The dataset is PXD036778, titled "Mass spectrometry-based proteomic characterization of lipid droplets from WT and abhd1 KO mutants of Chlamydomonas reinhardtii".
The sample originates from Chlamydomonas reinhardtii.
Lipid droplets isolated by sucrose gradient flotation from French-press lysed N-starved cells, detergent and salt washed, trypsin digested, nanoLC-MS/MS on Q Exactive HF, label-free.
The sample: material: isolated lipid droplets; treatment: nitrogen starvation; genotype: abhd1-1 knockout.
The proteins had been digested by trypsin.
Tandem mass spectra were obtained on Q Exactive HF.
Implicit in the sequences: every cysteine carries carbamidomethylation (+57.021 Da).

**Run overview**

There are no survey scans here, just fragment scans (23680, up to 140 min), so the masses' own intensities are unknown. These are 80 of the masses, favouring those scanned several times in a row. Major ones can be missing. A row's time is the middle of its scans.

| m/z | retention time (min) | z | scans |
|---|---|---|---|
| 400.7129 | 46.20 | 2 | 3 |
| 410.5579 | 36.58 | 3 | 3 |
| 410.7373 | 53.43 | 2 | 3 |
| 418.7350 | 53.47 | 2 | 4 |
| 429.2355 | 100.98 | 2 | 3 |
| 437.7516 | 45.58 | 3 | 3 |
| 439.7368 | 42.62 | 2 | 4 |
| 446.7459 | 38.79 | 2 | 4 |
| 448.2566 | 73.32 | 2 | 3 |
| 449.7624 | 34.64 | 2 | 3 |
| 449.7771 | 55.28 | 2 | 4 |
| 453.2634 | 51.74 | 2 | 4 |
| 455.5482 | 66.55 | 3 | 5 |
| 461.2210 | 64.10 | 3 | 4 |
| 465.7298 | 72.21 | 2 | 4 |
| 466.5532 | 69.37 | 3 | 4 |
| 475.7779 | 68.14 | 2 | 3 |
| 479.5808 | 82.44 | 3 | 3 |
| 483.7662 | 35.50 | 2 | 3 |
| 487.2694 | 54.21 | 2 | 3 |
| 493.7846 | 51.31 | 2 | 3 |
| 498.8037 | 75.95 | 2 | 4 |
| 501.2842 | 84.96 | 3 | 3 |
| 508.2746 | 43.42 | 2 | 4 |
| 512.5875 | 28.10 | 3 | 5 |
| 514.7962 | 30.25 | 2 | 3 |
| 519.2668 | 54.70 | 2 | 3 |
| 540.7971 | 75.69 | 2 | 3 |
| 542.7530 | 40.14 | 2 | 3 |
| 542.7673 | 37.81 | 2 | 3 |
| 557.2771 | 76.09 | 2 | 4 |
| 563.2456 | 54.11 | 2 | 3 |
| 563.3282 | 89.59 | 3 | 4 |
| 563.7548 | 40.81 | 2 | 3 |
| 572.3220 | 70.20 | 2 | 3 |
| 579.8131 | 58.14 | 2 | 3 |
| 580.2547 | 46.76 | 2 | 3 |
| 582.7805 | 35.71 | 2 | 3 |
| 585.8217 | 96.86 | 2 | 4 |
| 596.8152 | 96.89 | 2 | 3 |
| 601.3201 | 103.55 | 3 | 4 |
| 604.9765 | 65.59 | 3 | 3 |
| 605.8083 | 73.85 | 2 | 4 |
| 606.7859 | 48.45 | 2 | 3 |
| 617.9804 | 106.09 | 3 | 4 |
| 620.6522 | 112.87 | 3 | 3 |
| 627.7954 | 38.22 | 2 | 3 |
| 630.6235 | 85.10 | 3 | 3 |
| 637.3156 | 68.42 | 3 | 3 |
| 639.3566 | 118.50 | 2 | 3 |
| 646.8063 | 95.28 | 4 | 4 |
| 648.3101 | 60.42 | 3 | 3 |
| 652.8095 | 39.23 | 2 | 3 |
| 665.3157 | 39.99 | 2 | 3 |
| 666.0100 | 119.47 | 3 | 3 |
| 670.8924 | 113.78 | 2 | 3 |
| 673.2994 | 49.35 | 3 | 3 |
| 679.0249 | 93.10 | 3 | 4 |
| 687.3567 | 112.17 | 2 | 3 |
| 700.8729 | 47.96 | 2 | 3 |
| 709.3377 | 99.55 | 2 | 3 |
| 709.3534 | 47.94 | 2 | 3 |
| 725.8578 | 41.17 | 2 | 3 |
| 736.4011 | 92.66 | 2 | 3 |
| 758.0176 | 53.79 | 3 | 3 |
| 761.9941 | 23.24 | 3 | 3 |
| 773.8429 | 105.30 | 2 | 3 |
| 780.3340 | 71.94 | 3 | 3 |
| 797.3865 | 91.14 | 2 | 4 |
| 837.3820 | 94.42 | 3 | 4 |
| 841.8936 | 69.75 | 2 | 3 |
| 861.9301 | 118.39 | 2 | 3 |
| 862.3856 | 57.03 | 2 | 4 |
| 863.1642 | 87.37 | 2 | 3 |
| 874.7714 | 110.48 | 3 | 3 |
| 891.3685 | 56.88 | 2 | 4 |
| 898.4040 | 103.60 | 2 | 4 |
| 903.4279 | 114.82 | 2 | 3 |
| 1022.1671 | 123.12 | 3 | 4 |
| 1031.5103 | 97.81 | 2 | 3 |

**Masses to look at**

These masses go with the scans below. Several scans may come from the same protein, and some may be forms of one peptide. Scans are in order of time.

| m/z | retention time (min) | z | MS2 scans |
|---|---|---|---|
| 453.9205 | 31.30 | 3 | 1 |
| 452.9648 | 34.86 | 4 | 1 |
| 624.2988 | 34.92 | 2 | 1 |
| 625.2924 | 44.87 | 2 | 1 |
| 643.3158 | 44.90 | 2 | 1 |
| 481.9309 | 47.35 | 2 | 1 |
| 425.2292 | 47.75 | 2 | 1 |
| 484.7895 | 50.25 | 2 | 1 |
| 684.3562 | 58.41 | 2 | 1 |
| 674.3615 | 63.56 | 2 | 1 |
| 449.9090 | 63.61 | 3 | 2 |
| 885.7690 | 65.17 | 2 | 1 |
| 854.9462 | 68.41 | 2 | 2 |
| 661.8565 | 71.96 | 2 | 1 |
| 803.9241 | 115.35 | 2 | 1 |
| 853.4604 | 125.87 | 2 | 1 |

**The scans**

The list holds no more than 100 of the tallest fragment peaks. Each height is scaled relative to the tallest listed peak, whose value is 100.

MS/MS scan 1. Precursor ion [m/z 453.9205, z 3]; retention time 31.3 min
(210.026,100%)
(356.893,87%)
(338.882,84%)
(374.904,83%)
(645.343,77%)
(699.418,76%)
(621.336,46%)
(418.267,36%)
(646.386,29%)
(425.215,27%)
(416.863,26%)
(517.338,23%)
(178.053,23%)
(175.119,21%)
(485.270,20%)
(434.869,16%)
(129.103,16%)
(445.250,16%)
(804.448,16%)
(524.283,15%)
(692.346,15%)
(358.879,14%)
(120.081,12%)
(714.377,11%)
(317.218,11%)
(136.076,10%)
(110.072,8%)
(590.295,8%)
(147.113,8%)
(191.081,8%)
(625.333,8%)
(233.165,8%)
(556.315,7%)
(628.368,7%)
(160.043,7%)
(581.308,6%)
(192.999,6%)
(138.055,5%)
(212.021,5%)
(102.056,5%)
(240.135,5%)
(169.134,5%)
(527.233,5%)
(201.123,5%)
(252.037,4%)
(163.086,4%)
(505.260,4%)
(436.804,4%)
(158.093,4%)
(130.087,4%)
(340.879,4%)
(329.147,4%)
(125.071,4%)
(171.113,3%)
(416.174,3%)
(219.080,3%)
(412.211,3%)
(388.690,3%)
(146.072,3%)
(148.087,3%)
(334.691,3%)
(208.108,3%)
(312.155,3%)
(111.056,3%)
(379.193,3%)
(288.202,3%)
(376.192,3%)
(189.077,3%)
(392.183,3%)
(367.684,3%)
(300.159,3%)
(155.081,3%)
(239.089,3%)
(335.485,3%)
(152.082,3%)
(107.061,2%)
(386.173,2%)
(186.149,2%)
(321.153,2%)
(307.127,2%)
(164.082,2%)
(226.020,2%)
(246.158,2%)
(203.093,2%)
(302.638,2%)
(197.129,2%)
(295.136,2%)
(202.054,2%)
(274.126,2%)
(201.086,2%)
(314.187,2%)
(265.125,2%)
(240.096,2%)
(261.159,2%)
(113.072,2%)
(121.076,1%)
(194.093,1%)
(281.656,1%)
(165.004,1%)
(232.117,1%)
Peaks accounted for:
* 147.113 = y1
* 317.218 = y3
* 418.267 = y4
* 517.338 = y5
* 646.386 = y6
* 804.448 = y8
* 485.270 = b4
* 556.315 = b5
* 714.377 = b7
* 129.103 = y1-H2O
* 130.087 = y1-NH3
* 201.123 = y4-NH3++
* 628.368 = y6-H2O
* 625.333 = b6-H2O
* 102.056 = E immonium
Top hit: KVQEASAEVTGLK
Estimated probability: 99%
Protein: GST N-terminal domain-containing protein (CHLRE_06g261500v5, A0A2K3DMQ1)

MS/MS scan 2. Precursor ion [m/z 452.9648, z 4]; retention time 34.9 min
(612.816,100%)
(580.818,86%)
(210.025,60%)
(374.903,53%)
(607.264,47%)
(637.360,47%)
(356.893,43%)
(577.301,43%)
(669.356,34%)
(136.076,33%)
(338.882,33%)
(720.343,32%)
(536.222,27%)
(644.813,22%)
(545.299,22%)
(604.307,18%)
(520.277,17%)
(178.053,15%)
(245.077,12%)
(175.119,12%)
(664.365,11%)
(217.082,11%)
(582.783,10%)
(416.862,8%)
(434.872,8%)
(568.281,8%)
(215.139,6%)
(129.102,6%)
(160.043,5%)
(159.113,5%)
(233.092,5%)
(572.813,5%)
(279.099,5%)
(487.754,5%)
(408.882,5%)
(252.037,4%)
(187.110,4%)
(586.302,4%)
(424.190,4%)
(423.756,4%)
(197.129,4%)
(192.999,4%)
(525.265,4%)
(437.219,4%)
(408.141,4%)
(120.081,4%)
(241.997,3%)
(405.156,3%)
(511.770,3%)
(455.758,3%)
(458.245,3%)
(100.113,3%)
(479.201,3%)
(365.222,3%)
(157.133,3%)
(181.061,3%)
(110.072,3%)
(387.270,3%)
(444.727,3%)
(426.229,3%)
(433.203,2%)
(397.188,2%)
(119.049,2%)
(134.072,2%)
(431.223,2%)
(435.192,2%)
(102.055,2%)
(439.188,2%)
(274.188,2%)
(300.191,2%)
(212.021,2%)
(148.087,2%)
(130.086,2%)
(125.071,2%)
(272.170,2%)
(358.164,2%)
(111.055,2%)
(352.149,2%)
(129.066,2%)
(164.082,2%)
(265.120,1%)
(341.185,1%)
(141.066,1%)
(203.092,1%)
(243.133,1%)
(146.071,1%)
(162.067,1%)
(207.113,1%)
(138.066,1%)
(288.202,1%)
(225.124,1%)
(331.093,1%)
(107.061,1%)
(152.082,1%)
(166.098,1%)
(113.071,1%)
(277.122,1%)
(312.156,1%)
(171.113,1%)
Peaks accounted for:
* 175.119 = y1
* 274.188 = y2
* 387.270 = y3
* 487.754 = y7++
* 644.813 = y10++
* 279.099 = b2
* 408.141 = b3
* 455.758 = y7-CH4SO++
* 612.816 = y10-CH4SO++
* 102.055 = E immonium
* 110.072 = H immonium
* 136.076 = Y immonium
Top hit: YDEIANEM(ox)RHM(ox)LVR
Estimated probability: 90%
Protein: Elongation factor Tu, chloroplastic (CHLRE_12g498600v5, A0A2K3D3E1)

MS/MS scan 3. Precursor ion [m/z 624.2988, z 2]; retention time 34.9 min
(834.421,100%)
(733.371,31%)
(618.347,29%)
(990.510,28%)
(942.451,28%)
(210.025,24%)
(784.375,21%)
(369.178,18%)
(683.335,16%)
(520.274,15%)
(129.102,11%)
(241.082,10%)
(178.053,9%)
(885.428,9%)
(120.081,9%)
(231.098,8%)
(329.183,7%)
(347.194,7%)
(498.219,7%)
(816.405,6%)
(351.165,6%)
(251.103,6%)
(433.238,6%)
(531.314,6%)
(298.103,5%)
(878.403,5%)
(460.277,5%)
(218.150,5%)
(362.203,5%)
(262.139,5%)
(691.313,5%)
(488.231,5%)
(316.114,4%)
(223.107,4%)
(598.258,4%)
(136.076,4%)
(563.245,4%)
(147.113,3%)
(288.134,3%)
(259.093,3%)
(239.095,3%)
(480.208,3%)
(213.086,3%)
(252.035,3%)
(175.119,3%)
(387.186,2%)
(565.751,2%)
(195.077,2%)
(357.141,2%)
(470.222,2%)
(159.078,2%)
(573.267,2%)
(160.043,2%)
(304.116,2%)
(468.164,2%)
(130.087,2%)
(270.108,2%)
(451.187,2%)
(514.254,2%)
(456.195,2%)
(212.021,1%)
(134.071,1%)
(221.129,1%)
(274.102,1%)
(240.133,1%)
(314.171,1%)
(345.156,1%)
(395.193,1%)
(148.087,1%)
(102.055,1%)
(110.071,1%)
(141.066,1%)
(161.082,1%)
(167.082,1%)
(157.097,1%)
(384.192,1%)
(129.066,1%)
Peaks accounted for:
* 147.113 = y1
* 362.203 = y3
* 433.238 = y4
* 520.274 = y5
* 683.335 = y6
* 784.375 = y7
* 885.428 = y8
* 942.451 = y9
* 159.078 = b2
* 129.102 = y1-H2O
* 130.087 = y1-NH3
* 141.066 = b2-H2O
* 288.134 = b3-H2O
* 345.156 = b4-H2O
* 120.081 = F immonium
* 136.076 = Y immonium
Top hit: GTFGTTYSATNK
Estimated probability: 99%
Protein: Uncharacterized protein (CHLRE_17g705000v5, A8IPQ9)

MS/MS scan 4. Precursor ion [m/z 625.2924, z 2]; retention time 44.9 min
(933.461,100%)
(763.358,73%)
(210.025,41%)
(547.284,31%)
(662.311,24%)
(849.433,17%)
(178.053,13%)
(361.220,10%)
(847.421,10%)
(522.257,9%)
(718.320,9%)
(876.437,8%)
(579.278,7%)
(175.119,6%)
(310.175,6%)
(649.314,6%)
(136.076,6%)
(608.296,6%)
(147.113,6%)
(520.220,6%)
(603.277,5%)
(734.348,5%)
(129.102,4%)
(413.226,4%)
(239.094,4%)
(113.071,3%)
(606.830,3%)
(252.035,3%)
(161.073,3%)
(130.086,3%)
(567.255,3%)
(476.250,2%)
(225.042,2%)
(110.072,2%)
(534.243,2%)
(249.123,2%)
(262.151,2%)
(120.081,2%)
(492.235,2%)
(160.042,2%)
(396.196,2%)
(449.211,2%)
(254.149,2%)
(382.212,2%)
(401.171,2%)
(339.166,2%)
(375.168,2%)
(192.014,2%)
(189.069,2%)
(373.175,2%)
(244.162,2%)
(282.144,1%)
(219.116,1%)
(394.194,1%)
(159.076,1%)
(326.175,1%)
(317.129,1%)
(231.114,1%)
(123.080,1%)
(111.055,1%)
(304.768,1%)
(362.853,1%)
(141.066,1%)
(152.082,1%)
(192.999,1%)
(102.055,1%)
Peaks accounted for:
* 175.119 = y1
* 262.151 = y2
* 361.220 = y3
* 476.250 = y4
* 547.284 = y5
* 662.311 = y6
* 763.358 = y7
* 876.437 = y8
* 933.461 = y9
* 189.069 = b2
* 317.129 = b3
* 373.175 = y7-H2O++
* 522.257 = y10-H2O++
* 161.073 = a2
Top hit: GMQGLTDADVSR
Estimated probability: 90%
Protein: Uncharacterized protein (CHLRE_17g705000v5, A8IPQ9)

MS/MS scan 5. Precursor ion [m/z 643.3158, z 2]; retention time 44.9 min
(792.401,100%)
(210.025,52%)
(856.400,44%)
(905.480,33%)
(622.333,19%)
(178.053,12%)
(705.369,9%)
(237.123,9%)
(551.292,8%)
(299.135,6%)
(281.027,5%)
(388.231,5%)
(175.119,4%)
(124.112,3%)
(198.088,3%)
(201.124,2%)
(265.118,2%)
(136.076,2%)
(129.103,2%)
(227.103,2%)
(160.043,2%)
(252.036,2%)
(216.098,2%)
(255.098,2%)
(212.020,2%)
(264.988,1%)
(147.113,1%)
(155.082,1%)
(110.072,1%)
Peaks accounted for:
* 175.119 = y1
* 388.231 = y4
* 551.292 = y5
* 622.333 = y6
* 856.400 = y8
* 216.098 = b3
* 705.369 = y7-CH4SO
* 792.401 = y8-CH4SO
* 905.480 = y9-CH4SO
* 198.088 = b3-H2O
* 299.135 = b4-H2O
* 136.076 = Y immonium
Top hit: GSATLSM(ox)AYAAAR
Estimated probability: 95%
Protein: malate dehydrogenase (MDH2, P93106)

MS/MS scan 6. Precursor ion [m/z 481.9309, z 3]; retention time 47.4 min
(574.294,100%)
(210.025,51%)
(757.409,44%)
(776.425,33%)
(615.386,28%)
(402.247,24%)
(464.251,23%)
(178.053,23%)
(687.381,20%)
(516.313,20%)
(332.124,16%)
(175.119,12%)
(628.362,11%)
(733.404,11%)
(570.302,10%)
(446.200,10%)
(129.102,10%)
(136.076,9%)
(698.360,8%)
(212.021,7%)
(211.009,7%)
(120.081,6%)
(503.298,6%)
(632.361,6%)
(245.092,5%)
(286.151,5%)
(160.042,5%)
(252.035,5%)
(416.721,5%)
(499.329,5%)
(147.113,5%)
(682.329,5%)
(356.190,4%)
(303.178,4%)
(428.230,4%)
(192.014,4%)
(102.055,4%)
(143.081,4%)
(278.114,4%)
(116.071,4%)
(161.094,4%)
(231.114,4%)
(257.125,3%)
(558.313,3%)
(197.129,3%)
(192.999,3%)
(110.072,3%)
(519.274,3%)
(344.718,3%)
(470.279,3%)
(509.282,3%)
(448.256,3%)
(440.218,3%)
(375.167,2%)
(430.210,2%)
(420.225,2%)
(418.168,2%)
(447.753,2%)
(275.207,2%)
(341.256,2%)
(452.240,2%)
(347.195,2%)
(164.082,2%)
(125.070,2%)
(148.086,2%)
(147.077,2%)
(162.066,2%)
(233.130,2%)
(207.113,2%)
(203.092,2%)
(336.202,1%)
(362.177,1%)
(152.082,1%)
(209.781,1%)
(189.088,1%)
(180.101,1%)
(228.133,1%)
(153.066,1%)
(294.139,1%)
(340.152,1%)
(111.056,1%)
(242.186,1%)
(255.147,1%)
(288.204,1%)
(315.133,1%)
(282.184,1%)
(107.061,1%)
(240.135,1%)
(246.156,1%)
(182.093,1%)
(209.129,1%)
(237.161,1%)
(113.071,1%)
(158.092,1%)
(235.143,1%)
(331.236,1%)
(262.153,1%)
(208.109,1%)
Peaks accounted for:
* 175.119 = y1
* 303.178 = y2
* 402.247 = y3
* 574.294 = y5
* 687.381 = y6
* 242.186 = b2
* 341.256 = b3
* 499.329 = b5
* 628.362 = b6
* 757.409 = b7
* 158.092 = y1-NH3
* 286.151 = y2-NH3
* 102.055 = E immonium
Top hit: KLVSAEEIGDVQR
Estimated probability: 99%
Protein: Uncharacterized protein (CHLRE_17g705000v5, A8IPQ9)

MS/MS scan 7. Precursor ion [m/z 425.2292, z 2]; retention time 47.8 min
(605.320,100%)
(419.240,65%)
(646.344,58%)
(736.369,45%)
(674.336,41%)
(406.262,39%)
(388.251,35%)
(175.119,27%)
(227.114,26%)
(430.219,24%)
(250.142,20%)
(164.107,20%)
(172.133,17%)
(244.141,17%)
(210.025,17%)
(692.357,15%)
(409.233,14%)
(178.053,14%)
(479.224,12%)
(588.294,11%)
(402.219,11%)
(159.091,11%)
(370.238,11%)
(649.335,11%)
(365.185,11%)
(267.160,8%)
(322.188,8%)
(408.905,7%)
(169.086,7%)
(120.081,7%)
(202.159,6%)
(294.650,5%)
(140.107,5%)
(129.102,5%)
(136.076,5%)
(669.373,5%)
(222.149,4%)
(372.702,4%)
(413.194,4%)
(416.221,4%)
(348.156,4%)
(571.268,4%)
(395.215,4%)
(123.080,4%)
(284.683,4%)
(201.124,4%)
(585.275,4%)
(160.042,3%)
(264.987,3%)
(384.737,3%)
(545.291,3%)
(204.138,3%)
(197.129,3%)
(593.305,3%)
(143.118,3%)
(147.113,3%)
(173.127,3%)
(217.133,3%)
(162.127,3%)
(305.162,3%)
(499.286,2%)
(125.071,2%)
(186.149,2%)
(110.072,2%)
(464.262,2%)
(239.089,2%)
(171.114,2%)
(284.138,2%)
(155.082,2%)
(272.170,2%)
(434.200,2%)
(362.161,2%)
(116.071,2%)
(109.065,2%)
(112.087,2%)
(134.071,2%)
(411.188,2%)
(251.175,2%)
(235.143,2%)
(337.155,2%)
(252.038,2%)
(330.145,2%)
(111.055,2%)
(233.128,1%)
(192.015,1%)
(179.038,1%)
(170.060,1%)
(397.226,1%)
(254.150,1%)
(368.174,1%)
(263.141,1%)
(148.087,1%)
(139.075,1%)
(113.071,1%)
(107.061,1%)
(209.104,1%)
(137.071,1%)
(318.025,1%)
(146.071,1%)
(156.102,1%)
Peaks accounted for:
* 147.113 = y1
* 365.185 = y2
* 479.224 = y3
* 649.335 = y5
* 736.369 = y6
* 201.124 = b2
* 129.102 = y1-H2O
* 348.156 = y2-NH3
* 173.127 = a2
* 416.221 = precursor-H2O++
* 159.091 = W immonium
Top hit: ISGINW(diox)K
Estimated probability: 40%
Competing matches: something else, probability 60%
Protein: Elongation factor Tu, chloroplastic (CHLRE_12g498600v5, A0A2K3D3E1), if the peptide is right

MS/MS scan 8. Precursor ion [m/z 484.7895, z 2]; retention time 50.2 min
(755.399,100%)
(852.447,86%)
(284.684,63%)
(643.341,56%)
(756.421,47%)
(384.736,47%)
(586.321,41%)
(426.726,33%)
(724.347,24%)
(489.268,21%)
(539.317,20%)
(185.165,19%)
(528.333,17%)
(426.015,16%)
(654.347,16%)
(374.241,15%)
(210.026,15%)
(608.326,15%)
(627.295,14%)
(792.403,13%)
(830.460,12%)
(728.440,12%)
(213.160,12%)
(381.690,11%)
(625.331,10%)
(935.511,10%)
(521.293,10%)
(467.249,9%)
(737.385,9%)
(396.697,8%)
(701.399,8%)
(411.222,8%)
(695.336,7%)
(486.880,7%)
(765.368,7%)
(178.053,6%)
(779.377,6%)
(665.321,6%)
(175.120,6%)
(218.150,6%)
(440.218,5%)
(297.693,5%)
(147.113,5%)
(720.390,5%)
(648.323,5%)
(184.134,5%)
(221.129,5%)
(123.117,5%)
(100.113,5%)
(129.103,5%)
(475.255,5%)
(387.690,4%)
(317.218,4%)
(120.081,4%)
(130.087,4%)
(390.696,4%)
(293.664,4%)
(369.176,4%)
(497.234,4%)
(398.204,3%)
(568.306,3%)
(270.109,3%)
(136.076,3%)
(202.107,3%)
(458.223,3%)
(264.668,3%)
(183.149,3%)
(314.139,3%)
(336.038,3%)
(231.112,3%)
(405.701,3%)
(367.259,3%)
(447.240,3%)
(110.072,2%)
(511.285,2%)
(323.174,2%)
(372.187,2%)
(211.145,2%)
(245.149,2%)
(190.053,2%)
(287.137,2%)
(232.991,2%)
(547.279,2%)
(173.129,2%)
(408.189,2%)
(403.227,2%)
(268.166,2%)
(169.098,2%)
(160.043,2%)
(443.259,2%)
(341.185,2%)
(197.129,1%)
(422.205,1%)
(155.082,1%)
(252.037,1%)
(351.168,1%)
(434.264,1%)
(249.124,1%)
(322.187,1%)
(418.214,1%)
Peaks accounted for:
* 147.113 = y1
* 218.150 = y2
* 317.218 = y3
* 374.241 = y4
* 489.268 = y5
* 586.321 = y6
* 293.664 = y6++
* 643.341 = y7
* 756.421 = y8
* 213.160 = b2
* 129.103 = y1-H2O
* 130.087 = y1-NH3
* 185.165 = a2
* 268.166 = int. LGP
* 270.109 = int. GPN(deam)
* 369.176 = int. PN(deam)GV
Top hit: VLLGPN(deam)GVAK
Estimated probability: 90%
Protein: malate dehydrogenase (MDH2, P93106)

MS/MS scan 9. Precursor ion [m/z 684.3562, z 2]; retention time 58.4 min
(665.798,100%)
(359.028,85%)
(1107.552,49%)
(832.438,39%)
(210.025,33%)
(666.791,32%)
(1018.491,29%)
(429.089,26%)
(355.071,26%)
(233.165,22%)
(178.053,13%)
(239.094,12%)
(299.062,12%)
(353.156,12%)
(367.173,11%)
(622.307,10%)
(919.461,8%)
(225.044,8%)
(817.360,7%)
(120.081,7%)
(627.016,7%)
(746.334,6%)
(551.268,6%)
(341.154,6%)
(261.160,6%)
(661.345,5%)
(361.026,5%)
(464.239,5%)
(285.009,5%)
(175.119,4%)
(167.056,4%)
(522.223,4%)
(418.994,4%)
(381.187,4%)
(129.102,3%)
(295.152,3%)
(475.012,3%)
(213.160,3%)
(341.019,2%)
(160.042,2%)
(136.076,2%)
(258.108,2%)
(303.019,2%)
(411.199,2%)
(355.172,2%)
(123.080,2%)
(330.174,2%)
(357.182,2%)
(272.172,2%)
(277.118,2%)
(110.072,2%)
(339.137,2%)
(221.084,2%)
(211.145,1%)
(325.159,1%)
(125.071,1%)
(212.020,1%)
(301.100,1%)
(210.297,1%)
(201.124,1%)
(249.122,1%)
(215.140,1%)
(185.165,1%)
Peaks accounted for:
* 464.239 = y4
* 551.268 = y5
* 622.307 = y6
* 832.438 = y8
* 919.461 = y9
* 1107.552 = y11
* 261.160 = b2
* 129.102 = y1-H2O
* 233.165 = a2
* 120.081 = F immonium
Top hit: FISTSPLASTESK
Estimated probability: 99%
Protein: Uncharacterized membrane protein ycf78 (ycf78, P36495)

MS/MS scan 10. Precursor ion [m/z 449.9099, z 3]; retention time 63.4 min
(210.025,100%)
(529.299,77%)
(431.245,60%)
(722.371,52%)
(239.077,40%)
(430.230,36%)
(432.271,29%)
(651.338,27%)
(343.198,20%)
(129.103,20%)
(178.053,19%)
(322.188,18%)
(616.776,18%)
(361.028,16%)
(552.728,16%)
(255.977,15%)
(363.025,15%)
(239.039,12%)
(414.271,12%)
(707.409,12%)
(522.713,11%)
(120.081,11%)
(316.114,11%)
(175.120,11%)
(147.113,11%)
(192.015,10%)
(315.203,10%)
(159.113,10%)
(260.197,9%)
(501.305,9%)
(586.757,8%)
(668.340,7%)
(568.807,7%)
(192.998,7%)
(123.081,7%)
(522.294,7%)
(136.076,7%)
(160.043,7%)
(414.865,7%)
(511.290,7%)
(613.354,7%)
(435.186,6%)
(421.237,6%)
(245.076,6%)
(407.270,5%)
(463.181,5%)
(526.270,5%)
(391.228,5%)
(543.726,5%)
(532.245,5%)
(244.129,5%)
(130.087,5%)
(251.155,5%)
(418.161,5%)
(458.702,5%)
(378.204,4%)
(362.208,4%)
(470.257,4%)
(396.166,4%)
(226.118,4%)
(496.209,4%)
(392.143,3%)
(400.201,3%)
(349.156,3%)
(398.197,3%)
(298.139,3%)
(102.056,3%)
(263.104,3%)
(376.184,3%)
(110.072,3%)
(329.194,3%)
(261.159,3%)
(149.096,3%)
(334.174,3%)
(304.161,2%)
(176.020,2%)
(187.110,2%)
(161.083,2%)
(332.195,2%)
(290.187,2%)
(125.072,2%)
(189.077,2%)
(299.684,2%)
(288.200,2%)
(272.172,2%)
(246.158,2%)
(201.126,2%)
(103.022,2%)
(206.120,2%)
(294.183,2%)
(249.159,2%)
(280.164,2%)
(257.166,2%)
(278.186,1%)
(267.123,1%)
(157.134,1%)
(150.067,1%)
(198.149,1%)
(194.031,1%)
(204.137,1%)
Peaks accounted for:
* 147.113 = y1
* 260.197 = y2
* 407.270 = y3
* 204.137 = y3++
* 522.294 = y4
* 651.338 = y5
* 722.371 = y6
* 187.110 = b2
* 315.203 = b3
* 430.230 = b4
* 529.299 = b5
* 129.103 = y1-H2O
* 130.087 = y1-NH3
* 511.290 = b5-H2O
* 159.113 = a2
* 501.305 = a5
* 298.139 = int. PAE
* 316.114 = int. AED
* 343.198 = int. VKD
* 392.143 = int. EDF
* 463.181 = int. AEDF
* 102.056 = E immonium
* 120.081 = F immonium
Top hit: SVKDVPAEDFIK
Estimated probability: 99%
Protein: Small ribosomal subunit protein eS19 (CHLRE_02g106600v5, A8I403)

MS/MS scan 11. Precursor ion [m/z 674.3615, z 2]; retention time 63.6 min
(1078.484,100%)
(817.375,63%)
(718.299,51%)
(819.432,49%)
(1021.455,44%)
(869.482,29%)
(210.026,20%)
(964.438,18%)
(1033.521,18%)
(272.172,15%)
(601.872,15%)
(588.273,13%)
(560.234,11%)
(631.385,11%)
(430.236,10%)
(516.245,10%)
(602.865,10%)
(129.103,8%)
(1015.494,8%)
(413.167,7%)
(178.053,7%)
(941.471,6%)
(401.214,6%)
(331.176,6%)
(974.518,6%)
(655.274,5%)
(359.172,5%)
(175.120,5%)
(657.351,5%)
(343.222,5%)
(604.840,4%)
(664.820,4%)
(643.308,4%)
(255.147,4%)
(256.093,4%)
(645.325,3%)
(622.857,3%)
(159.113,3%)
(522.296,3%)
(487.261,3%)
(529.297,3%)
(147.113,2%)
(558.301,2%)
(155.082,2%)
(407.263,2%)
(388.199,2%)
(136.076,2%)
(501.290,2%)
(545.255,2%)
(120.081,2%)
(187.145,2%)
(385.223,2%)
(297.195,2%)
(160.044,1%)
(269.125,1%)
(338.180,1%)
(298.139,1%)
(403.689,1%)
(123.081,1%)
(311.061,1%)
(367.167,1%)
The same neutral mass as scan 10, in a different charge state and at about the same time. Recurring here: scan 10's b4, b5, y1, y3 and y4.
Peaks accounted for:
* 147.113 = y1
* 407.263 = y3
* 522.296 = y4
* 819.432 = y7
* 1033.521 = y9
* 430.236 = b4
* 529.297 = b5
* 941.471 = b9
* 129.103 = y1-H2O
* 401.214 = y7-H2O++
* 1015.494 = y9-H2O
* 297.195 = b3-H2O
* 159.113 = a2
* 120.081 = F immonium
Top hit: SVKDVPAEDFIK
Estimated probability: 99%
Protein: Small ribosomal subunit protein eS19 (CHLRE_02g106600v5, A8I403)
Apparently also in the isolation window: LGPGGFVSDDEPR [z=2] - y1 175.120, y2 272.172, y4 516.245, y6 718.299, y7 817.375, y8 964.438, y10 1078.484

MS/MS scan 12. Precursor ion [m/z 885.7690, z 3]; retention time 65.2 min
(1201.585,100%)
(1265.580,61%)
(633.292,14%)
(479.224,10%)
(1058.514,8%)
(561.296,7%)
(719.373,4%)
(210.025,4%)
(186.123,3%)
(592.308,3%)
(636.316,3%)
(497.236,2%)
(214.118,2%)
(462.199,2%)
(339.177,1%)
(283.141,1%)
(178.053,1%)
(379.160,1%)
Peaks accounted for:
* 561.296 = y5
* 719.373 = y7
* 1265.580 = y12
* 633.292 = y12++
* 214.118 = b2
* 1201.585 = y12-CH4SO
* 283.141 = b3-H2O
* 636.316 = b12-H2O++
* 186.123 = a2
Top hit: NVSFKPLSNTNSVPSTNM(ox)ASPTTSR via the M+2 peak
Estimated probability: 55%
Competing matches: something else, probability 45%
Protein: Uncharacterized membrane protein ycf78 (ycf78, P36495), if the peptide is right

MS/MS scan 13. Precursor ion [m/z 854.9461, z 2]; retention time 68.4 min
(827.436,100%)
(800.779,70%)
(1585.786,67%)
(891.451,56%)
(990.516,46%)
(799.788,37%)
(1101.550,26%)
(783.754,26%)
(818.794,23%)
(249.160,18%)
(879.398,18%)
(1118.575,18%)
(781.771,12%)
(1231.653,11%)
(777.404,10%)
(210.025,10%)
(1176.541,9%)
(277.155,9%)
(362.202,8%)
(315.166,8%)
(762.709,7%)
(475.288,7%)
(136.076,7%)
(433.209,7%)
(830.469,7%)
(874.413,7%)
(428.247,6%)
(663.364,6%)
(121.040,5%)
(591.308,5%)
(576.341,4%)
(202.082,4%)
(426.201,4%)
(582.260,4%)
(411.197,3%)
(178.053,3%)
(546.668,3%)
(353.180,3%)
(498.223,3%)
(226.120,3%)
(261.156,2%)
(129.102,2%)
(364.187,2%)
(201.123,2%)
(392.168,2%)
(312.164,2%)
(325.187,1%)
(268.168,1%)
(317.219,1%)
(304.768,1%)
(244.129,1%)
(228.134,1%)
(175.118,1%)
Peaks accounted for:
* 261.156 = y2
* 362.202 = y3
* 475.288 = y4
* 576.341 = y5
* 663.364 = y6
* 777.404 = y7
* 891.451 = y8
* 990.516 = y9
* 1118.575 = y10
* 1231.653 = y11
* 277.155 = b2
* 364.187 = b3
* 591.308 = b5
* 129.102 = y1-H2O
* 244.129 = y2-NH3
* 874.413 = y8-NH3
* 1101.550 = y10-NH3
* 249.160 = a2
* 315.166 = int. LSN
* 428.247 = int. LSNL
* 136.076 = Y immonium
Top hit: YLSNLQVNNSTLTNK
Estimated probability: 99%
Protein: Uncharacterized membrane protein ycf78 (ycf78, P36495)

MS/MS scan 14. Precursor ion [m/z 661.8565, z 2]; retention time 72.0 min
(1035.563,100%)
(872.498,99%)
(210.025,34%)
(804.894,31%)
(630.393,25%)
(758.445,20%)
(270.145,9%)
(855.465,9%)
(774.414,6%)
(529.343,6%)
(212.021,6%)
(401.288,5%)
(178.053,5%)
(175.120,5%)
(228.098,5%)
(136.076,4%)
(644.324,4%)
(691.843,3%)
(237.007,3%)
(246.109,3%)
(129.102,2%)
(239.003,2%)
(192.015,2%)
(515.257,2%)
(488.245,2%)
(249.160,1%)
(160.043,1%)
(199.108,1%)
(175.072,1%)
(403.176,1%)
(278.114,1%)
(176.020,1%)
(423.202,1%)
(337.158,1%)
Peaks accounted for:
* 175.120 = y1
* 401.288 = y3
* 529.343 = y4
* 630.393 = y5
* 758.445 = y6
* 872.498 = y7
* 1035.563 = y8
* 175.072 = b2
* 855.465 = y7-NH3
* 270.145 = b3-H2O
* 278.114 = int. YN
* 136.076 = Y immonium
Top hit: SSLYNQTQLLR
Estimated probability: 99%
Protein: Uncharacterized membrane protein ycf78 (ycf78, P36495)

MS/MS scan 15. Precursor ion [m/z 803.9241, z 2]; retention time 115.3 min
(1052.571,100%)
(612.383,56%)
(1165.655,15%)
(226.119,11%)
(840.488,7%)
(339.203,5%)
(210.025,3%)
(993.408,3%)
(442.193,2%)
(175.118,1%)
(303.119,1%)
Peaks accounted for:
* 175.118 = y1
* 612.383 = y5
* 840.488 = y7
* 1052.571 = y9
* 1165.655 = y10
* 442.193 = b4
* 226.119 = int. PQ
* 339.203 = int. PQL
Top hit: DTPQLPDLDPQLVR
Estimated probability: 90%
Protein: DUF676 domain-containing protein (CHLRE_12g499950v5, A0A2K3D3A7)

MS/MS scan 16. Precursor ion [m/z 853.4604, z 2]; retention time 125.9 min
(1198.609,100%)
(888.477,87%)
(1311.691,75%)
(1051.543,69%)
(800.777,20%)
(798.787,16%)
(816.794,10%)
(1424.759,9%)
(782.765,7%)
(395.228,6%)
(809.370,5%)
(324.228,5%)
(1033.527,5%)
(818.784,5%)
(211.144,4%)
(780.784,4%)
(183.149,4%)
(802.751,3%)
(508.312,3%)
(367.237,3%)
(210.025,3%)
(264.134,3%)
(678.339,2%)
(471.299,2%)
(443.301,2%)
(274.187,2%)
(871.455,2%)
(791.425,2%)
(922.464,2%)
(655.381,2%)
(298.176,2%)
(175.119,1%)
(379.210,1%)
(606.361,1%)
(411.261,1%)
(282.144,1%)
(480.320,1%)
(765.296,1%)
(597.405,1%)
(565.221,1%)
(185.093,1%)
Peaks accounted for:
* 175.119 = y1
* 274.187 = y2
* 678.339 = y6
* 791.425 = y7
* 888.477 = y8
* 1051.543 = y9
* 1198.609 = y10
* 1311.691 = y11
* 185.093 = b2
* 282.144 = b3
* 395.228 = b4
* 508.312 = b5
* 655.381 = b6
* 871.455 = y8-NH3
* 1033.527 = y9-H2O
* 264.134 = b3-H2O
* 480.320 = a5
* 183.149 = int. PI-CO
* 211.144 = int. PI
* 298.176 = int. SPI
* 324.228 = int. PIL
* 411.261 = int. SPIL
* 471.299 = int. PILF
Top hit: PSPILFYPISSTEVR
Estimated probability: 99%
Protein: Squalene monooxygenase (CHLRE_17g734644v5, A0A2K3CR99)

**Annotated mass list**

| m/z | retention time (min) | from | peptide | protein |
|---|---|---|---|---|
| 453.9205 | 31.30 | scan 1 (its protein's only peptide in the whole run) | KVQEASAEVTGLK | GST N-terminal domain-containing protein (A0A2K3DMQ1) (rests on one peptide) |
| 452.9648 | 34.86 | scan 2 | YDEIANEM(ox)RHM(ox)LVR | Elongation factor Tu, chloroplastic (A0A2K3D3E1) |
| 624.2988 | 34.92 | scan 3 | GTFGTTYSATNK | Uncharacterized protein (A8IPQ9) |
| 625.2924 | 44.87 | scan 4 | GMQGLTDADVSR | Uncharacterized protein (A8IPQ9) |
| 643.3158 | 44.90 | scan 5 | GSATLSM(ox)AYAAAR | MDH2 |
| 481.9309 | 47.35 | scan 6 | KLVSAEEIGDVQR | Uncharacterized protein (A8IPQ9) |
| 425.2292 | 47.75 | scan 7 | ISGINW(diox)K (only a guess) | Elongation factor Tu, chloroplastic (A0A2K3D3E1), if the peptide is right |
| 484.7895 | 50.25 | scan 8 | VLLGPN(deam)GVAK | MDH2 |
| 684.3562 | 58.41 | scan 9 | FISTSPLASTESK | ycf78 |
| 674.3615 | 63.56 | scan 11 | SVKDVPAEDFIK | Small ribosomal subunit protein eS19 (A8I403) |
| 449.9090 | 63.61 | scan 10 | SVKDVPAEDFIK | Small ribosomal subunit protein eS19 (A8I403) |
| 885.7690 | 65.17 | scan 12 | NVSFKPLSNTNSVPSTNM(ox)ASPTTSR via the M+2 peak (uncertain) | ycf78, if the peptide is right |
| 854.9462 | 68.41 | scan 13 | YLSNLQVNNSTLTNK | ycf78 |
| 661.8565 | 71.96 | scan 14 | SSLYNQTQLLR | ycf78 |
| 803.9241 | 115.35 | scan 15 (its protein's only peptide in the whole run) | DTPQLPDLDPQLVR | DUF676 domain-containing protein (A0A2K3D3A7) (rests on one peptide) |
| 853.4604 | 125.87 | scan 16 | PSPILFYPISSTEVR | Squalene monooxygenase (A0A2K3CR99) |

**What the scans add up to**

- Scans 3, 4 and 6: 3 peptides of Uncharacterized protein (CHLRE_17g705000v5, A8IPQ9). These scans cover residues 180-191, 206-218 and 505-516 of its 613 residues.
- Scans 5 and 8: 2 peptides of malate dehydrogenase (MDH2, P93106). These scans cover residues 257-269 and 305-314 of its 355 residues.
- Scans 9, 13 and 14: 3 peptides of Uncharacterized membrane protein ycf78 (ycf78, P36495). These scans cover residues 502-514, 1215-1225 and 1486-1500 of its 1995 residues. Scan 12 may belong here too.